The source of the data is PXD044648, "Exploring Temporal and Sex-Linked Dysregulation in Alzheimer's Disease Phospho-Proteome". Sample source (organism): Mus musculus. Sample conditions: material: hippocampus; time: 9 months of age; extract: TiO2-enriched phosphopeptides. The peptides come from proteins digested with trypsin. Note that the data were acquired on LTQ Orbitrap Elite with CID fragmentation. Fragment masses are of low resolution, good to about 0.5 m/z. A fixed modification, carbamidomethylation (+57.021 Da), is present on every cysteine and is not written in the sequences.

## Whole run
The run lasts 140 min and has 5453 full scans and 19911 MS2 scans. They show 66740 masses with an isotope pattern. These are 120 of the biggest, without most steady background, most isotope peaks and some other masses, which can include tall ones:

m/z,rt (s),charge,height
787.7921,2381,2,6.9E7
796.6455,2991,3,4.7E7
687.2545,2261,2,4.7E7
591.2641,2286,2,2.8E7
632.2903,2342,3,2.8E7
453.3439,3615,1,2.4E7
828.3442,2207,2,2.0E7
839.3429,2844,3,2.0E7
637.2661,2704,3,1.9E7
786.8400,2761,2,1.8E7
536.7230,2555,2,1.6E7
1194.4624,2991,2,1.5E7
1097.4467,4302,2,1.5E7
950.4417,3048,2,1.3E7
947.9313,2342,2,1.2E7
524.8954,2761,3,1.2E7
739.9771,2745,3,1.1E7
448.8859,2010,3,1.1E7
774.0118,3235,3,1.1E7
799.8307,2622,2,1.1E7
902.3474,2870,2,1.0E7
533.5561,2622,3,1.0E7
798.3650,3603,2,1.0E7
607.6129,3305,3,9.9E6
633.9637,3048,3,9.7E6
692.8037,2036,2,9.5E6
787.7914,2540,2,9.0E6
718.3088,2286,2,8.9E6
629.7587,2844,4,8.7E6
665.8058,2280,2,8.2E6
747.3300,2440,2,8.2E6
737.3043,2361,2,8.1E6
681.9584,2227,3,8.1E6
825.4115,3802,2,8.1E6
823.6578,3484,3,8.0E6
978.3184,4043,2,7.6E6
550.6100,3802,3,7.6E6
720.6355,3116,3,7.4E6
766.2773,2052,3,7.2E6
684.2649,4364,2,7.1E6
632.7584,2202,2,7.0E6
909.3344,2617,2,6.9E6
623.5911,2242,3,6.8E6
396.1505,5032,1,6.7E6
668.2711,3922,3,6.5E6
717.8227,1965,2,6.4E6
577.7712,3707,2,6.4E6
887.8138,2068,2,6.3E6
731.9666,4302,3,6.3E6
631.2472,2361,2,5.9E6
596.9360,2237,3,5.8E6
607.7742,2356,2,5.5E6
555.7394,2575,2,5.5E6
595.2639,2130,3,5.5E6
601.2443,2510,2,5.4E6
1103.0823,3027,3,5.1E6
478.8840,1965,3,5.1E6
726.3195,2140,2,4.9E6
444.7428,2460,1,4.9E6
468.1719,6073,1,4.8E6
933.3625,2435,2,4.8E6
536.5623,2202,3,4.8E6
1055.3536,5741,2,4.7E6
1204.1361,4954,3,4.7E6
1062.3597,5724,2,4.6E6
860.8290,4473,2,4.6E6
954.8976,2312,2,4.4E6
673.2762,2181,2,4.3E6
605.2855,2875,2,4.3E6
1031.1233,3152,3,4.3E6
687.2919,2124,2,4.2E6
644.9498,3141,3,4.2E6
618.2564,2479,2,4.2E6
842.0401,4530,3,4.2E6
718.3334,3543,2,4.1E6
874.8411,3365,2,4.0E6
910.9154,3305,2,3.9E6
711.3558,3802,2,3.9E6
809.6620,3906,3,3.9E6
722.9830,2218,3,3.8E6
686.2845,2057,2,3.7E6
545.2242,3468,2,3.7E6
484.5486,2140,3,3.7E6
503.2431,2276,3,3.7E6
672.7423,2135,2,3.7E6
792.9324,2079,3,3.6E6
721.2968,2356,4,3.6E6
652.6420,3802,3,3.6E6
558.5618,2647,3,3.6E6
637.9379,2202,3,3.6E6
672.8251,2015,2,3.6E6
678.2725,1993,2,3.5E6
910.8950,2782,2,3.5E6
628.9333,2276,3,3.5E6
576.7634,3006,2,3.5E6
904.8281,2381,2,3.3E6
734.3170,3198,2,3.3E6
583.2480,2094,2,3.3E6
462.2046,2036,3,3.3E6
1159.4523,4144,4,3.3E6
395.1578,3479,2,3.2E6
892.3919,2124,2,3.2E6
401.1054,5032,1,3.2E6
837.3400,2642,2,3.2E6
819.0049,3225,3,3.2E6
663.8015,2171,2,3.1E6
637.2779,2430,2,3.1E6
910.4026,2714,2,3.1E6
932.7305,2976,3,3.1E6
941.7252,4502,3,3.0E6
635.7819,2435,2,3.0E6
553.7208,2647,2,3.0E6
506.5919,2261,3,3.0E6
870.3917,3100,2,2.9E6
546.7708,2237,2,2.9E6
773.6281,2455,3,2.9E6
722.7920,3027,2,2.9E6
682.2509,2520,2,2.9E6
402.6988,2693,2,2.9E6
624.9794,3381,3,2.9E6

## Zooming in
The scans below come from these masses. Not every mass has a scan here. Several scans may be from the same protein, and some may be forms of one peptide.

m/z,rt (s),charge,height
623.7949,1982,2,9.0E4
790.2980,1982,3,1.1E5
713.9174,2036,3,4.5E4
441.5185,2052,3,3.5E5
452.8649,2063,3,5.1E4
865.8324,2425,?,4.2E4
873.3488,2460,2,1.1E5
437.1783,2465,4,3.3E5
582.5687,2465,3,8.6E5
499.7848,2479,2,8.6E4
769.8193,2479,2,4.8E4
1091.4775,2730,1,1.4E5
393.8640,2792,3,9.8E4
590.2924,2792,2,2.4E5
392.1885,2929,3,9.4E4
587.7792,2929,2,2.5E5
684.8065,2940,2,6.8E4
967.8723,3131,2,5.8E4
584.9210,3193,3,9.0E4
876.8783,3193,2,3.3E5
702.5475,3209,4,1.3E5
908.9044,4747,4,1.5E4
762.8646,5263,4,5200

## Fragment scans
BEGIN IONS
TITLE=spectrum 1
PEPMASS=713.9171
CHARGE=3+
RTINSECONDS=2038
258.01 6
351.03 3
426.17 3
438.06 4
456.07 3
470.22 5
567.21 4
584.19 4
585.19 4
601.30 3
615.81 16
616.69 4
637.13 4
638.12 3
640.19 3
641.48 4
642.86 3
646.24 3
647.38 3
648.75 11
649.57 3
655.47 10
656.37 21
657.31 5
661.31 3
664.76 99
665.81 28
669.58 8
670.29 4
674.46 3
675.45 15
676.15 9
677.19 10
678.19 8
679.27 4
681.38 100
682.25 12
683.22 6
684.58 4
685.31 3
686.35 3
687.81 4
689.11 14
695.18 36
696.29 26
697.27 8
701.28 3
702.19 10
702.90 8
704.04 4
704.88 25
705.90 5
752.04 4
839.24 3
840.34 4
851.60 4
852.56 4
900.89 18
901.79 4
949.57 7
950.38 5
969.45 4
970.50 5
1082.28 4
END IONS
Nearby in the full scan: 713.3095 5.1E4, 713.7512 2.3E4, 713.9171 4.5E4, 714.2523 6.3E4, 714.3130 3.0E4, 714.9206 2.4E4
Matched peaks:
* 681.38 = prec-H3PO4³⁺
* 702.90 = y12-H3PO4²⁺
* 840.34 = y7-H2O
* 900.89 = y15-H3PO4²⁺
Proposed sequence: LQNS(+79.97)DDEDREQGS(+79.97)DEDK (90%)
Source protein: RNA polymerase-associated protein LEO1 (Leo1, Q5XJE5)

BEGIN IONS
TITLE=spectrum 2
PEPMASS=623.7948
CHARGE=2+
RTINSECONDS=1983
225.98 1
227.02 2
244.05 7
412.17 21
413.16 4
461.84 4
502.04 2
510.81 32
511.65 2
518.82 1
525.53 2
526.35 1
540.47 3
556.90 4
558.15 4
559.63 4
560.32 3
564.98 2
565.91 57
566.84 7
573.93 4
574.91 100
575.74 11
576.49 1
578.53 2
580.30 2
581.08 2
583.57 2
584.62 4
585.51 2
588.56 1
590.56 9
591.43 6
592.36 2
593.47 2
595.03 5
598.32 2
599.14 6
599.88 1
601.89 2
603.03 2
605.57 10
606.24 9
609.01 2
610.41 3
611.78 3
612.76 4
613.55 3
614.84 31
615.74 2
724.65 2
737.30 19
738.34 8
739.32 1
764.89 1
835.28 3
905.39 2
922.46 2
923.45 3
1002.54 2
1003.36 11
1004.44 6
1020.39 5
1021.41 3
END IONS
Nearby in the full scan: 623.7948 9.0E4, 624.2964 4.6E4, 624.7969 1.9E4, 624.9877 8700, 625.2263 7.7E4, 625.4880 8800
Matched peaks:
* 244.05 = y2
* 412.17 = y4
* 510.81 = y9²⁺
* 574.91 = prec-H3PO4²⁺
* 614.84 = prec-H2O²⁺
* 737.30 = b7-H3PO4
* 835.28 = b7
* 922.46 = y9-H3PO4
* 923.45 = y8
* 1003.36 = b9
* 1004.44 = b9 isotope
* 1020.39 = y9
* 1021.41 = y9 isotope
Proposed sequence: PEPSRST(+79.97)PAPK (75%); alternatively PEPSRS(+79.97)TPAPK (15%); alternatively PEPS(+79.97)RSTPAPK (10%)
The site of the modification is ambiguous.
Source protein: H2B.U histone 2 (H2bu2, Q9D2U9)

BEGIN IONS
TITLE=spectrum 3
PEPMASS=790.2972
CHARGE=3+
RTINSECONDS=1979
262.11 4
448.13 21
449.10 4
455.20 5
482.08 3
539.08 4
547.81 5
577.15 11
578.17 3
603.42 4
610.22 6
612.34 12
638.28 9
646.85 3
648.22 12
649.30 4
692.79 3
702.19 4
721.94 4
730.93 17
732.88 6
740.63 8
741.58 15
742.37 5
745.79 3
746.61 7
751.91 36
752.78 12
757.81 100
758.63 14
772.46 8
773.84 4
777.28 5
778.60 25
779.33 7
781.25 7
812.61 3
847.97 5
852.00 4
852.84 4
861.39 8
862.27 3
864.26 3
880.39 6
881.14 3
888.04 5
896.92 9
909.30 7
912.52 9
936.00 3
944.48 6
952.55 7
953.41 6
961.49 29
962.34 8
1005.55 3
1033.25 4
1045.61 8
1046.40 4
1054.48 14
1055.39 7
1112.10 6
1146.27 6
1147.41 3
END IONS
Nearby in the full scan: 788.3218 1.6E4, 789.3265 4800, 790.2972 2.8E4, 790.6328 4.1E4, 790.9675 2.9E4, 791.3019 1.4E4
Matched peaks:
* 262.11 = y2
* 448.13 = y4
* 449.10 = y4 isotope
* 482.08 = b4
* 547.81 = b10²⁺
* 577.15 = y5
* 578.17 = y5 isotope
* 610.22 = b5
* 612.34 = b11²⁺
* 638.28 = y11²⁺
* 646.85 = b12-H3PO4²⁺
* 648.22 = y6
* 702.19 = y12²⁺
* 730.93 = y13²⁺
* 745.79 = y14-H3PO4²⁺
* 757.81 = prec-H3PO4³⁺
* 777.28 = y7
* 781.25 = b7
* 847.97 = b16-H3PO4²⁺
* 861.39 = b15²⁺
* 864.26 = y8
* 880.39 = y16²⁺
* 896.92 = b16²⁺
* 909.30 = b8
* 912.52 = b17-H3PO4²⁺
* 944.48 = y17²⁺
* 961.49 = b17²⁺
* 1005.55 = b19-H3PO4²⁺
* 1054.48 = b19²⁺
* 1146.27 = y10
* 1147.41 = y10 isotope
Proposed sequence: HQSEQGNQGQES(+79.97)DSEAEGEDK (90%); alternatively HQSEQGNQGQESDS(+79.97)EAEGEDK (10%)
The site of the modification is ambiguous.
Source protein: SPARC-like protein 1 (Sparcl1, P70663)

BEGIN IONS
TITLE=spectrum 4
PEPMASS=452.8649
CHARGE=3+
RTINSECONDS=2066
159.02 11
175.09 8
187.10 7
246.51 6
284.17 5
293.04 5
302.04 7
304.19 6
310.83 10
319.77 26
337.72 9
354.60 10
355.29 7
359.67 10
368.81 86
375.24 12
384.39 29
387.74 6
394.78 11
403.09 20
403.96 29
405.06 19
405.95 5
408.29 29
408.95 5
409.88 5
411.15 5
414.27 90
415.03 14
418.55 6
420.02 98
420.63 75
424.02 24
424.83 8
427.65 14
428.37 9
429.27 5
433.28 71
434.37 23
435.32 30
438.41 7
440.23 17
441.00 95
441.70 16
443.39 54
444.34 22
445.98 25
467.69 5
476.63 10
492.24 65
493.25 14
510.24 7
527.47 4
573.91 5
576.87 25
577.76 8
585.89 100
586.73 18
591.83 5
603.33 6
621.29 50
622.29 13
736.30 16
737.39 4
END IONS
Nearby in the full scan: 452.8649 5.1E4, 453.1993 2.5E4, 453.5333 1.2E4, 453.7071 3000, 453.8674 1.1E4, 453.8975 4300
Matched peaks:
* 159.02 = a2
* 175.09 = y1
* 187.10 = b2
* 319.77 = b6-H3PO4²⁺
* 359.67 = b6-H2O²⁺
* 368.81 = b6²⁺
* 384.39 = b7-H3PO4²⁺
* 420.02 = prec-H3PO4³⁺
* 427.65 = b8-H3PO4²⁺
* 433.28 = b7²⁺
* 476.63 = b8²⁺
* 492.24 = y4
* 493.25 = y4 isotope
* 510.24 = b4
* 527.47 = b9²⁺
* 585.89 = y9²⁺
* 591.83 = b10²⁺
* 621.29 = y5
* 622.29 = y5 isotope
* 736.30 = b6
* 737.39 = b6 isotope
Proposed sequence: SVRS(+79.97)PEESTER (90%); alternatively S(+79.97)VRSPEESTER (10%)
The site of the modification is ambiguous.
Source protein: Ncoa7 protein (Ncoa7, B9EIW5)

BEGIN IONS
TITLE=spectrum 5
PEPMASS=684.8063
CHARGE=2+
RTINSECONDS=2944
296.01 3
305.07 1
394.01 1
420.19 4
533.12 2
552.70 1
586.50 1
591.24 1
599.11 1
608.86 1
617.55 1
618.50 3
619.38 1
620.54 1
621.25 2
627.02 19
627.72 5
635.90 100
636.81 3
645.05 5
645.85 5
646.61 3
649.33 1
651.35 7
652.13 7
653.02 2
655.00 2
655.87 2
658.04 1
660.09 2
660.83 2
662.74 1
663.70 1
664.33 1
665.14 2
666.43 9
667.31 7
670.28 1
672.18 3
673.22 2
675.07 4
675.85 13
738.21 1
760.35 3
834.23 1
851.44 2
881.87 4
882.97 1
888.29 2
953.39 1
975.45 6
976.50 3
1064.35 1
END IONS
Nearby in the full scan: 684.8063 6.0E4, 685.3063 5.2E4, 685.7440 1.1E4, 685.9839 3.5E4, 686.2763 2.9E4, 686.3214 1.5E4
Matched peaks:
* 296.01 = b3-H3PO4
* 420.19 = y4
* 533.12 = y5
* 635.90 = prec-H3PO4²⁺
* 675.85 = prec-H2O²⁺
* 760.35 = y7
* 851.44 = b8-H3PO4
* 975.45 = y9
* 976.50 = y9 isotope
Proposed sequence: S(+79.97)PESQNLIDGTK (99%)
Source protein: Zinc finger protein 532 (Znf532, Q6NXK2)

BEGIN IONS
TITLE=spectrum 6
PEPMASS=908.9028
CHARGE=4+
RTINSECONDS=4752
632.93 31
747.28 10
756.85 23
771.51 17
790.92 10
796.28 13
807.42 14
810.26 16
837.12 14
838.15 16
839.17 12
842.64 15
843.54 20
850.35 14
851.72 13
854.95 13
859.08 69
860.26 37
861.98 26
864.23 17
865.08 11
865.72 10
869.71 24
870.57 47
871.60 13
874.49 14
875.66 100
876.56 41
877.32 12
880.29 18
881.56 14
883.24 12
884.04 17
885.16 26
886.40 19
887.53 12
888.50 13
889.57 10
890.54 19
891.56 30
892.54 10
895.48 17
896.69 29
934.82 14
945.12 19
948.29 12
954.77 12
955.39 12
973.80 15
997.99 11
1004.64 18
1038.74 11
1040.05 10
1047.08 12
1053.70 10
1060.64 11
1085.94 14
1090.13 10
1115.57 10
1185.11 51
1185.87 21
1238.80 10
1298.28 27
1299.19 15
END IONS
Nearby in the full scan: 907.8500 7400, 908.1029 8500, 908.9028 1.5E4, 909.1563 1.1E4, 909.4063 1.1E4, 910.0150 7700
Matched peaks:
* 632.93 = y13²⁺
* 756.85 = b13²⁺
* 771.51 = y8
* 859.08 = b7
* 860.26 = b7 isotope
* 1038.74 = y11
* 1085.94 = b19²⁺
* 1185.11 = b21²⁺
* 1298.28 = b23²⁺
Proposed sequence: RHS(+79.97)SSGS(+79.97)LAWAPDDEVEADVVPEPVAGAQPAAEK (15%); alternatively RHSSS(+79.97)GS(+79.97)LAWAPDDEVEADVVPEPVAGAQPAAEK (15%); alternatively RHSS(+79.97)SGS(+79.97)LAWAPDDEVEADVVPEPVAGAQPAAEK (15%); alternatively RHS(+79.97)SS(+79.97)GSLAWAPDDEVEADVVPEPVAGAQPAAEK (15%)
The site of the modification is ambiguous.
Source protein: Arf-GAP with GTPase, ANK repeat and PH domain-containing protein 1 (Agap1, E9Q3K3), if the peptide is right

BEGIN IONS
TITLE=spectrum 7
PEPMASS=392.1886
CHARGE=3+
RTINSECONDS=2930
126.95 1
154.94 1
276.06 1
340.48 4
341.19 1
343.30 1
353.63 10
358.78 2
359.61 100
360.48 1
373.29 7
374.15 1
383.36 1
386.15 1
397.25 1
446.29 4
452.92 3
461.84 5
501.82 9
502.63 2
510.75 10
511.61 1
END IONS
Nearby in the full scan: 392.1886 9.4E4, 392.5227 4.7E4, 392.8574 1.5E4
Matched peaks:
* 359.61 = prec-H3PO4³⁺
* 373.29 = y9³⁺
* 446.29 = y7²⁺
* 461.84 = y8-H3PO4²⁺
* 501.82 = y8-H2O²⁺
* 510.75 = y8²⁺
Proposed sequence: GPELVHVS(+79.97)EK (99%)
Source protein: Disks large homolog 2 (Dlg2, Q91XM9) (or a close relative)

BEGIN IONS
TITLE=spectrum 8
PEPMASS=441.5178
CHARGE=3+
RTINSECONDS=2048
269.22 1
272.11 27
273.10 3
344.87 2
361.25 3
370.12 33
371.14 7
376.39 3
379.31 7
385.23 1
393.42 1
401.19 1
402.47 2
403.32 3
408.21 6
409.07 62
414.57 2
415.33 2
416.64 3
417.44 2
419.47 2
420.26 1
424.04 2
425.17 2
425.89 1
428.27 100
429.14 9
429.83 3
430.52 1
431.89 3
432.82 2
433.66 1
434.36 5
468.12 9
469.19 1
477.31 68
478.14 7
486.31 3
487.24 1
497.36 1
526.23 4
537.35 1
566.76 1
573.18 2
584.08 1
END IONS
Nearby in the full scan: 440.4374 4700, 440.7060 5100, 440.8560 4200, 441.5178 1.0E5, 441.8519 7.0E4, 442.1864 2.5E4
Matched peaks: nothing assigned
Proposed sequence: no reliable match

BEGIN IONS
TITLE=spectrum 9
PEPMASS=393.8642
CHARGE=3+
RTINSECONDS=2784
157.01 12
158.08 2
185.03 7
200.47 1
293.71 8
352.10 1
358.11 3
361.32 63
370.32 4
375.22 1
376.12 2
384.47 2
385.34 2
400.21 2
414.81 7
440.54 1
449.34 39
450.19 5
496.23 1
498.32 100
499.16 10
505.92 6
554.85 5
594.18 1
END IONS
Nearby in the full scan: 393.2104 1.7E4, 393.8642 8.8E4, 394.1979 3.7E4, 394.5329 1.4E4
Matched peaks:
* 157.01 = a2
* 185.03 = b2
* 293.71 = y5²⁺
* 358.11 = y6²⁺
* 361.32 = prec-H3PO4³⁺
* 370.32 = y9³⁺
* 414.81 = y7²⁺
* 449.34 = y8-H3PO4²⁺
* 496.23 = b5-H3PO4
* 498.32 = y8²⁺
* 505.92 = y9-H3PO4²⁺
* 554.85 = y9²⁺
Proposed sequence: AIS(+79.97)LEGEPRK (99%)
Source protein: Disks large homolog 2 (Dlg2, Q91XM9)

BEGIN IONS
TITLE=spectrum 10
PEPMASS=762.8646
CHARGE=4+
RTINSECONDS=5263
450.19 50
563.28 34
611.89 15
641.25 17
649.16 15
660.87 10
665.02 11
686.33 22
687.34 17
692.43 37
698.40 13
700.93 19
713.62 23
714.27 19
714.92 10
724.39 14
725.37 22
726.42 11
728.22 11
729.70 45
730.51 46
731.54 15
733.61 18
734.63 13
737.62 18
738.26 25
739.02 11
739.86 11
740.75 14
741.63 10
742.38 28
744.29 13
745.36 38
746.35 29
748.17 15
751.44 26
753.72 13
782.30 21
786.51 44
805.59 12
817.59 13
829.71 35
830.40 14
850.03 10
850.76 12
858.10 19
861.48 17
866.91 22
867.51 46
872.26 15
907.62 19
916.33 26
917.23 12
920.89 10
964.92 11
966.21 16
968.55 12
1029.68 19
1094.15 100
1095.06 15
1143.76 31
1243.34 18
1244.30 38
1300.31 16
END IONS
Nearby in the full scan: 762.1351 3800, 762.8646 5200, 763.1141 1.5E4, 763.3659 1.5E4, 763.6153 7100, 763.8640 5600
Matched peaks:
* 450.19 = y3
* 563.28 = y4
* 692.43 = y5
* 698.40 = b13-H2O²⁺
* 866.91 = y15²⁺
* 907.62 = b17²⁺
* 964.92 = b18²⁺
* 966.21 = b9
* 1029.68 = b19²⁺
* 1094.15 = b20²⁺
* 1143.76 = b21²⁺
* 1300.31 = b24²⁺
Proposed sequence: SLSSS(+79.97)PQAQPPRPAELSDEEVAELFQR (50%); alternatively S(+79.97)LSSSPQAQPPRPAELSDEEVAELFQR (20%); alternatively SLSS(+79.97)SPQAQPPRPAELSDEEVAELFQR (15%); alternatively SLS(+79.97)SSPQAQPPRPAELSDEEVAELFQR (10%)
The site of the modification is ambiguous.
Source protein: GRIP1-associated protein 1 (Gripap1, Q8VD04)

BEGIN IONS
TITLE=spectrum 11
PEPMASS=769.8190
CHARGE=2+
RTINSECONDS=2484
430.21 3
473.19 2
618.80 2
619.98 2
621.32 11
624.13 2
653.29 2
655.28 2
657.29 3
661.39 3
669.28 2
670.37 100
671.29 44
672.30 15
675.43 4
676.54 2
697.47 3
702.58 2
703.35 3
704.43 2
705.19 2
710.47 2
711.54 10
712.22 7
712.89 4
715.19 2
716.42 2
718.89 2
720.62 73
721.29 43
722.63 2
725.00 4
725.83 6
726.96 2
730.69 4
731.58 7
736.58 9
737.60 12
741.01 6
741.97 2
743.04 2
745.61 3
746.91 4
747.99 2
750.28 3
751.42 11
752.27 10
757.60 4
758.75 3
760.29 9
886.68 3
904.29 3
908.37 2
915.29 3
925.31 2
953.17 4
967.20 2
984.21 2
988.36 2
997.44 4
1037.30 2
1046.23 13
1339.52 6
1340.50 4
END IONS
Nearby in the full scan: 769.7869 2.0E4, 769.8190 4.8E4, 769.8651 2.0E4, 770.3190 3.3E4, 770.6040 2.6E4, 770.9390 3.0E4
Matched peaks:
* 621.32 = y11-H3PO4²⁺
* 657.29 = y6
* 670.37 = y11²⁺
* 720.62 = prec-H3PO4²⁺
* 1339.52 = y11
* 1340.50 = y11 isotope
Proposed sequence: AQPEECS(+79.97)PSGLQR (80%); alternatively AQPEECSPS(+79.97)GLQR (20%)
The site of the modification is ambiguous.
Source protein: Voltage-gated inwardly rectifying potassium channel KCNH7 (Kcnh7, Q9ER47)

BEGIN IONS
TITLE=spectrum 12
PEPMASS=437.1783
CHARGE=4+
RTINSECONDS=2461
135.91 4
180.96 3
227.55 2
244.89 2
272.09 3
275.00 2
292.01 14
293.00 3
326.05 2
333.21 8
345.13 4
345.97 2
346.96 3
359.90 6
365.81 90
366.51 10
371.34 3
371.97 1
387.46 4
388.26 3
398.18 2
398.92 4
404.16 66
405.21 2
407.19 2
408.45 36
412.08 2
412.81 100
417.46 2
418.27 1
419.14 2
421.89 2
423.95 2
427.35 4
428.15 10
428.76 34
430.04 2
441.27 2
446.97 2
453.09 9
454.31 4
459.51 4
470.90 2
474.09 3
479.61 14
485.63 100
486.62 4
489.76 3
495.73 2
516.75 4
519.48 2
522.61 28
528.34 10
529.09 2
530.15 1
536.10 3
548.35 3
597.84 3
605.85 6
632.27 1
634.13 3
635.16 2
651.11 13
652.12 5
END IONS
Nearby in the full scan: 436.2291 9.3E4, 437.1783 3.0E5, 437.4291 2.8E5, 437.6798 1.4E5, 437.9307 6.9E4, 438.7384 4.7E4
Matched peaks:
* 272.09 = y2
* 292.01 = b2
* 365.81 = y9³⁺
* 404.16 = y10³⁺
* 412.81 = prec-H3PO4⁴⁺
* 453.09 = y12-H3PO4³⁺
* 485.63 = y12³⁺
* 522.61 = y13-H2O³⁺ or y13-NH3³⁺
* 528.34 = y13³⁺
* 536.10 = b4
* 548.35 = y9²⁺
* 605.85 = y10²⁺
* 651.11 = b5
* 652.12 = b5 isotope
Proposed sequence: YQDEDGPHDHS(+79.97)LPR (99%)
Source protein: Disks large homolog 2 (Dlg2, Q91XM9)

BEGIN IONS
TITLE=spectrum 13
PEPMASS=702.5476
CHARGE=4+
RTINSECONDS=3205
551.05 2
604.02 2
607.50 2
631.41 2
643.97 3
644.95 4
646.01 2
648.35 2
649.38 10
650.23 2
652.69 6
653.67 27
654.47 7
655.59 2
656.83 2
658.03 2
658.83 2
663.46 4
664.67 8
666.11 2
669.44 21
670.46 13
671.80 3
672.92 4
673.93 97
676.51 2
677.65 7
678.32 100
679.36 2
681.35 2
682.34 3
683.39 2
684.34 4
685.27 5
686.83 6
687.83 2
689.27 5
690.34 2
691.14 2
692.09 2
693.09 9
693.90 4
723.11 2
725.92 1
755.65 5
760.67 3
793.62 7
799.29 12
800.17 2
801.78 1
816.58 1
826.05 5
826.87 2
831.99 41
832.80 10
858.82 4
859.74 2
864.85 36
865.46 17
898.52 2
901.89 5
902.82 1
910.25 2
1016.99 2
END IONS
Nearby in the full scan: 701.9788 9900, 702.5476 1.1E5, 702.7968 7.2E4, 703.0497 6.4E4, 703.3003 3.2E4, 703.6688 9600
Matched peaks:
* 653.67 = b11-H2O²⁺
* 673.93 = y11²⁺
* 678.32 = prec-H3PO4⁴⁺
* 682.34 = b12-H3PO4²⁺
* 799.29 = y13²⁺ or y20-H2O³⁺
Proposed sequence: NT(+79.97)VDLVNTHHLHSSS(+79.97)DDEDDRLK (30%); alternatively NT(+79.97)VDLVNTHHLHSS(+79.97)SDDEDDRLK (25%); alternatively NT(+79.97)VDLVNTHHLHS(+79.97)SSDDEDDRLK (15%)
The site of the modification is ambiguous.
Source protein: Serine/threonine-protein phosphatase 6 regulatory subunit 1 (Ppp6r1, Q7TSI3), if the peptide is right

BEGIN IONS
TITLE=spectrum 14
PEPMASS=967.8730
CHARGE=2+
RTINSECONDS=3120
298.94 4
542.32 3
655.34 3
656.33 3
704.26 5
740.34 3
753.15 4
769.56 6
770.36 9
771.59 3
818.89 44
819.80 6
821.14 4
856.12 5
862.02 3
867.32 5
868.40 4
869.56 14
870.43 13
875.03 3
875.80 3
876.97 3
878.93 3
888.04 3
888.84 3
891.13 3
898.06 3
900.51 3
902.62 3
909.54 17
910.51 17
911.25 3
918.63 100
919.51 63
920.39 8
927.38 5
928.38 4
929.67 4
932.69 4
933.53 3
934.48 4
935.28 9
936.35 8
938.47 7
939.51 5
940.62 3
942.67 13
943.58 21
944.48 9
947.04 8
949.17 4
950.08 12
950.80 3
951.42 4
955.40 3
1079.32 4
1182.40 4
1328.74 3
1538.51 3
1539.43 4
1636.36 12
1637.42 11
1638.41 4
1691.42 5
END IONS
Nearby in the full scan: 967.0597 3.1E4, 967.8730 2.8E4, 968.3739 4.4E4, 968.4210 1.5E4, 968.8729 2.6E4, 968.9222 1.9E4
Matched peaks:
* 770.36 = y13²⁺
* 818.89 = y14²⁺
* 862.02 = y16-H3PO4²⁺
* 867.32 = b9-H2O
* 918.63 = prec-H3PO4²⁺
* 935.28 = y7
* 1538.51 = y14-H3PO4
* 1539.43 = y13
* 1636.36 = y14
* 1637.42 = y14 isotope
* 1691.42 = b15
Proposed sequence: NAIPSDSEADS(+79.97)DT(+79.97)EVPK (25%); alternatively NAIPS(+79.97)DSEADS(+79.97)DTEVPK (25%); alternatively NAIPS(+79.97)DSEADSDT(+79.97)EVPK (15%); alternatively NAIPSDS(+79.97)EADS(+79.97)DTEVPK (15%)
The site of the modification is ambiguous.
Source protein: RNA polymerase-associated protein LEO1 (Leo1, Q5XJE5), if the peptide is right

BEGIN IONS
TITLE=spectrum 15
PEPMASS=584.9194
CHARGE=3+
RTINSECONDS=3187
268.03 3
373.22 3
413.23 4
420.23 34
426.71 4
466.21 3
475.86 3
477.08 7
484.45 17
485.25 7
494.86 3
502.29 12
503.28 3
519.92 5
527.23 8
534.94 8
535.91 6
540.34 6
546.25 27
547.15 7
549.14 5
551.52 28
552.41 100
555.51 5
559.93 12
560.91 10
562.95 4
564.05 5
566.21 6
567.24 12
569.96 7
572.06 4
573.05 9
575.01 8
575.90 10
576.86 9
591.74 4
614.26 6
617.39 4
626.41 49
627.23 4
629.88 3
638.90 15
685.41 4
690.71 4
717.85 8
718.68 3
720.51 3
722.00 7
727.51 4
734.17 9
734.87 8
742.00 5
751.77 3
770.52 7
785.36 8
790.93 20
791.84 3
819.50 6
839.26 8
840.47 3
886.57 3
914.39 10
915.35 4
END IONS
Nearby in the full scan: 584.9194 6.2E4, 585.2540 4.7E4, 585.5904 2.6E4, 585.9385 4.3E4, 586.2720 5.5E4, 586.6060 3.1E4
Matched peaks:
* 373.22 = b4
* 420.23 = y7²⁺
* 477.08 = y4
* 502.29 = b5
* 503.28 = b5 isotope
* 552.41 = prec-H3PO4³⁺
* 614.26 = y5
* 626.41 = y11²⁺
* 638.90 = b12²⁺
* 722.00 = b14-H3PO4²⁺
* 734.17 = y13²⁺
* 770.52 = b15-H3PO4²⁺
* 785.36 = b8
* 790.93 = y14²⁺
* 839.26 = y7
* 914.39 = b9
* 915.35 = b9 isotope
Proposed sequence: ATLSEPGEEPQHPS(+79.97)PP (99%)
Source protein: Protein phosphatase 1 regulatory subunit 1B (Ppp1r1b, Q60829)

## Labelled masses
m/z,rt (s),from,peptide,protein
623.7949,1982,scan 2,PEPSRST(+79.97)PAPK (site uncertain),H2bu2
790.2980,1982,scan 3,HQSEQGNQGQES(+79.97)DSEAEGEDK (site uncertain),Sparcl1
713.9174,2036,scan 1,LQNS(+79.97)DDEDREQGS(+79.97)DEDK,Leo1
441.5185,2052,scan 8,unlabelled,-
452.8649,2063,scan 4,SVRS(+79.97)PEESTER (site uncertain),Ncoa7
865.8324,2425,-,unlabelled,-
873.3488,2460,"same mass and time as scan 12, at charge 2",YQDEDGPHDHS(+79.97)LPR,Dlg2
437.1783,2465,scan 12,YQDEDGPHDHS(+79.97)LPR,Dlg2
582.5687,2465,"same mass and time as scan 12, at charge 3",YQDEDGPHDHS(+79.97)LPR,Dlg2
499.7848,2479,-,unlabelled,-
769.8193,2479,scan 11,AQPEECS(+79.97)PSGLQR (site uncertain),Kcnh7
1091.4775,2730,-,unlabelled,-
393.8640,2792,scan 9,AIS(+79.97)LEGEPRK,Dlg2
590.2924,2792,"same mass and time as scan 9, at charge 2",AIS(+79.97)LEGEPRK,Dlg2
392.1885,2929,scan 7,GPELVHVS(+79.97)EK,Dlg2 (or a close relative)
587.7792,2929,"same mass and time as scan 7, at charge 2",GPELVHVS(+79.97)EK,Dlg2 (or a close relative)
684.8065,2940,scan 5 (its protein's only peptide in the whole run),S(+79.97)PESQNLIDGTK,Znf532 (rests on one peptide)
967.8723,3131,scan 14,NAIPSDSEADS(+79.97)DT(+79.97)EVPK (only a guess),"Leo1, if the peptide is right"
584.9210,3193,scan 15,ATLSEPGEEPQHPS(+79.97)PP,Ppp1r1b
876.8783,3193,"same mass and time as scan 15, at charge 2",ATLSEPGEEPQHPS(+79.97)PP,Ppp1r1b
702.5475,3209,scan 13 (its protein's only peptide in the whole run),NT(+79.97)VDLVNTHHLHSSS(+79.97)DDEDDRLK (only a guess),"Ppp6r1, if the peptide is right (rests on one peptide)"
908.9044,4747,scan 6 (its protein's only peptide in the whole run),RHS(+79.97)SSGS(+79.97)LAWAPDDEVEADVVPEPVAGAQPAAEK (only a guess),"Agap1, if the peptide is right (rests on one peptide)"
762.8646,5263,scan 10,SLSSS(+79.97)PQAQPPRPAELSDEEVAELFQR (site uncertain),Gripap1

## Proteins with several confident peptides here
- Scans 7, 9 and 12: 3 peptides of Disks large homolog 2 (Dlg2, Q91XM9). These scans cover residues 18-31, 38-47 and 412-421 of its 852 residues. 1 of the peptides could also come from a close relative.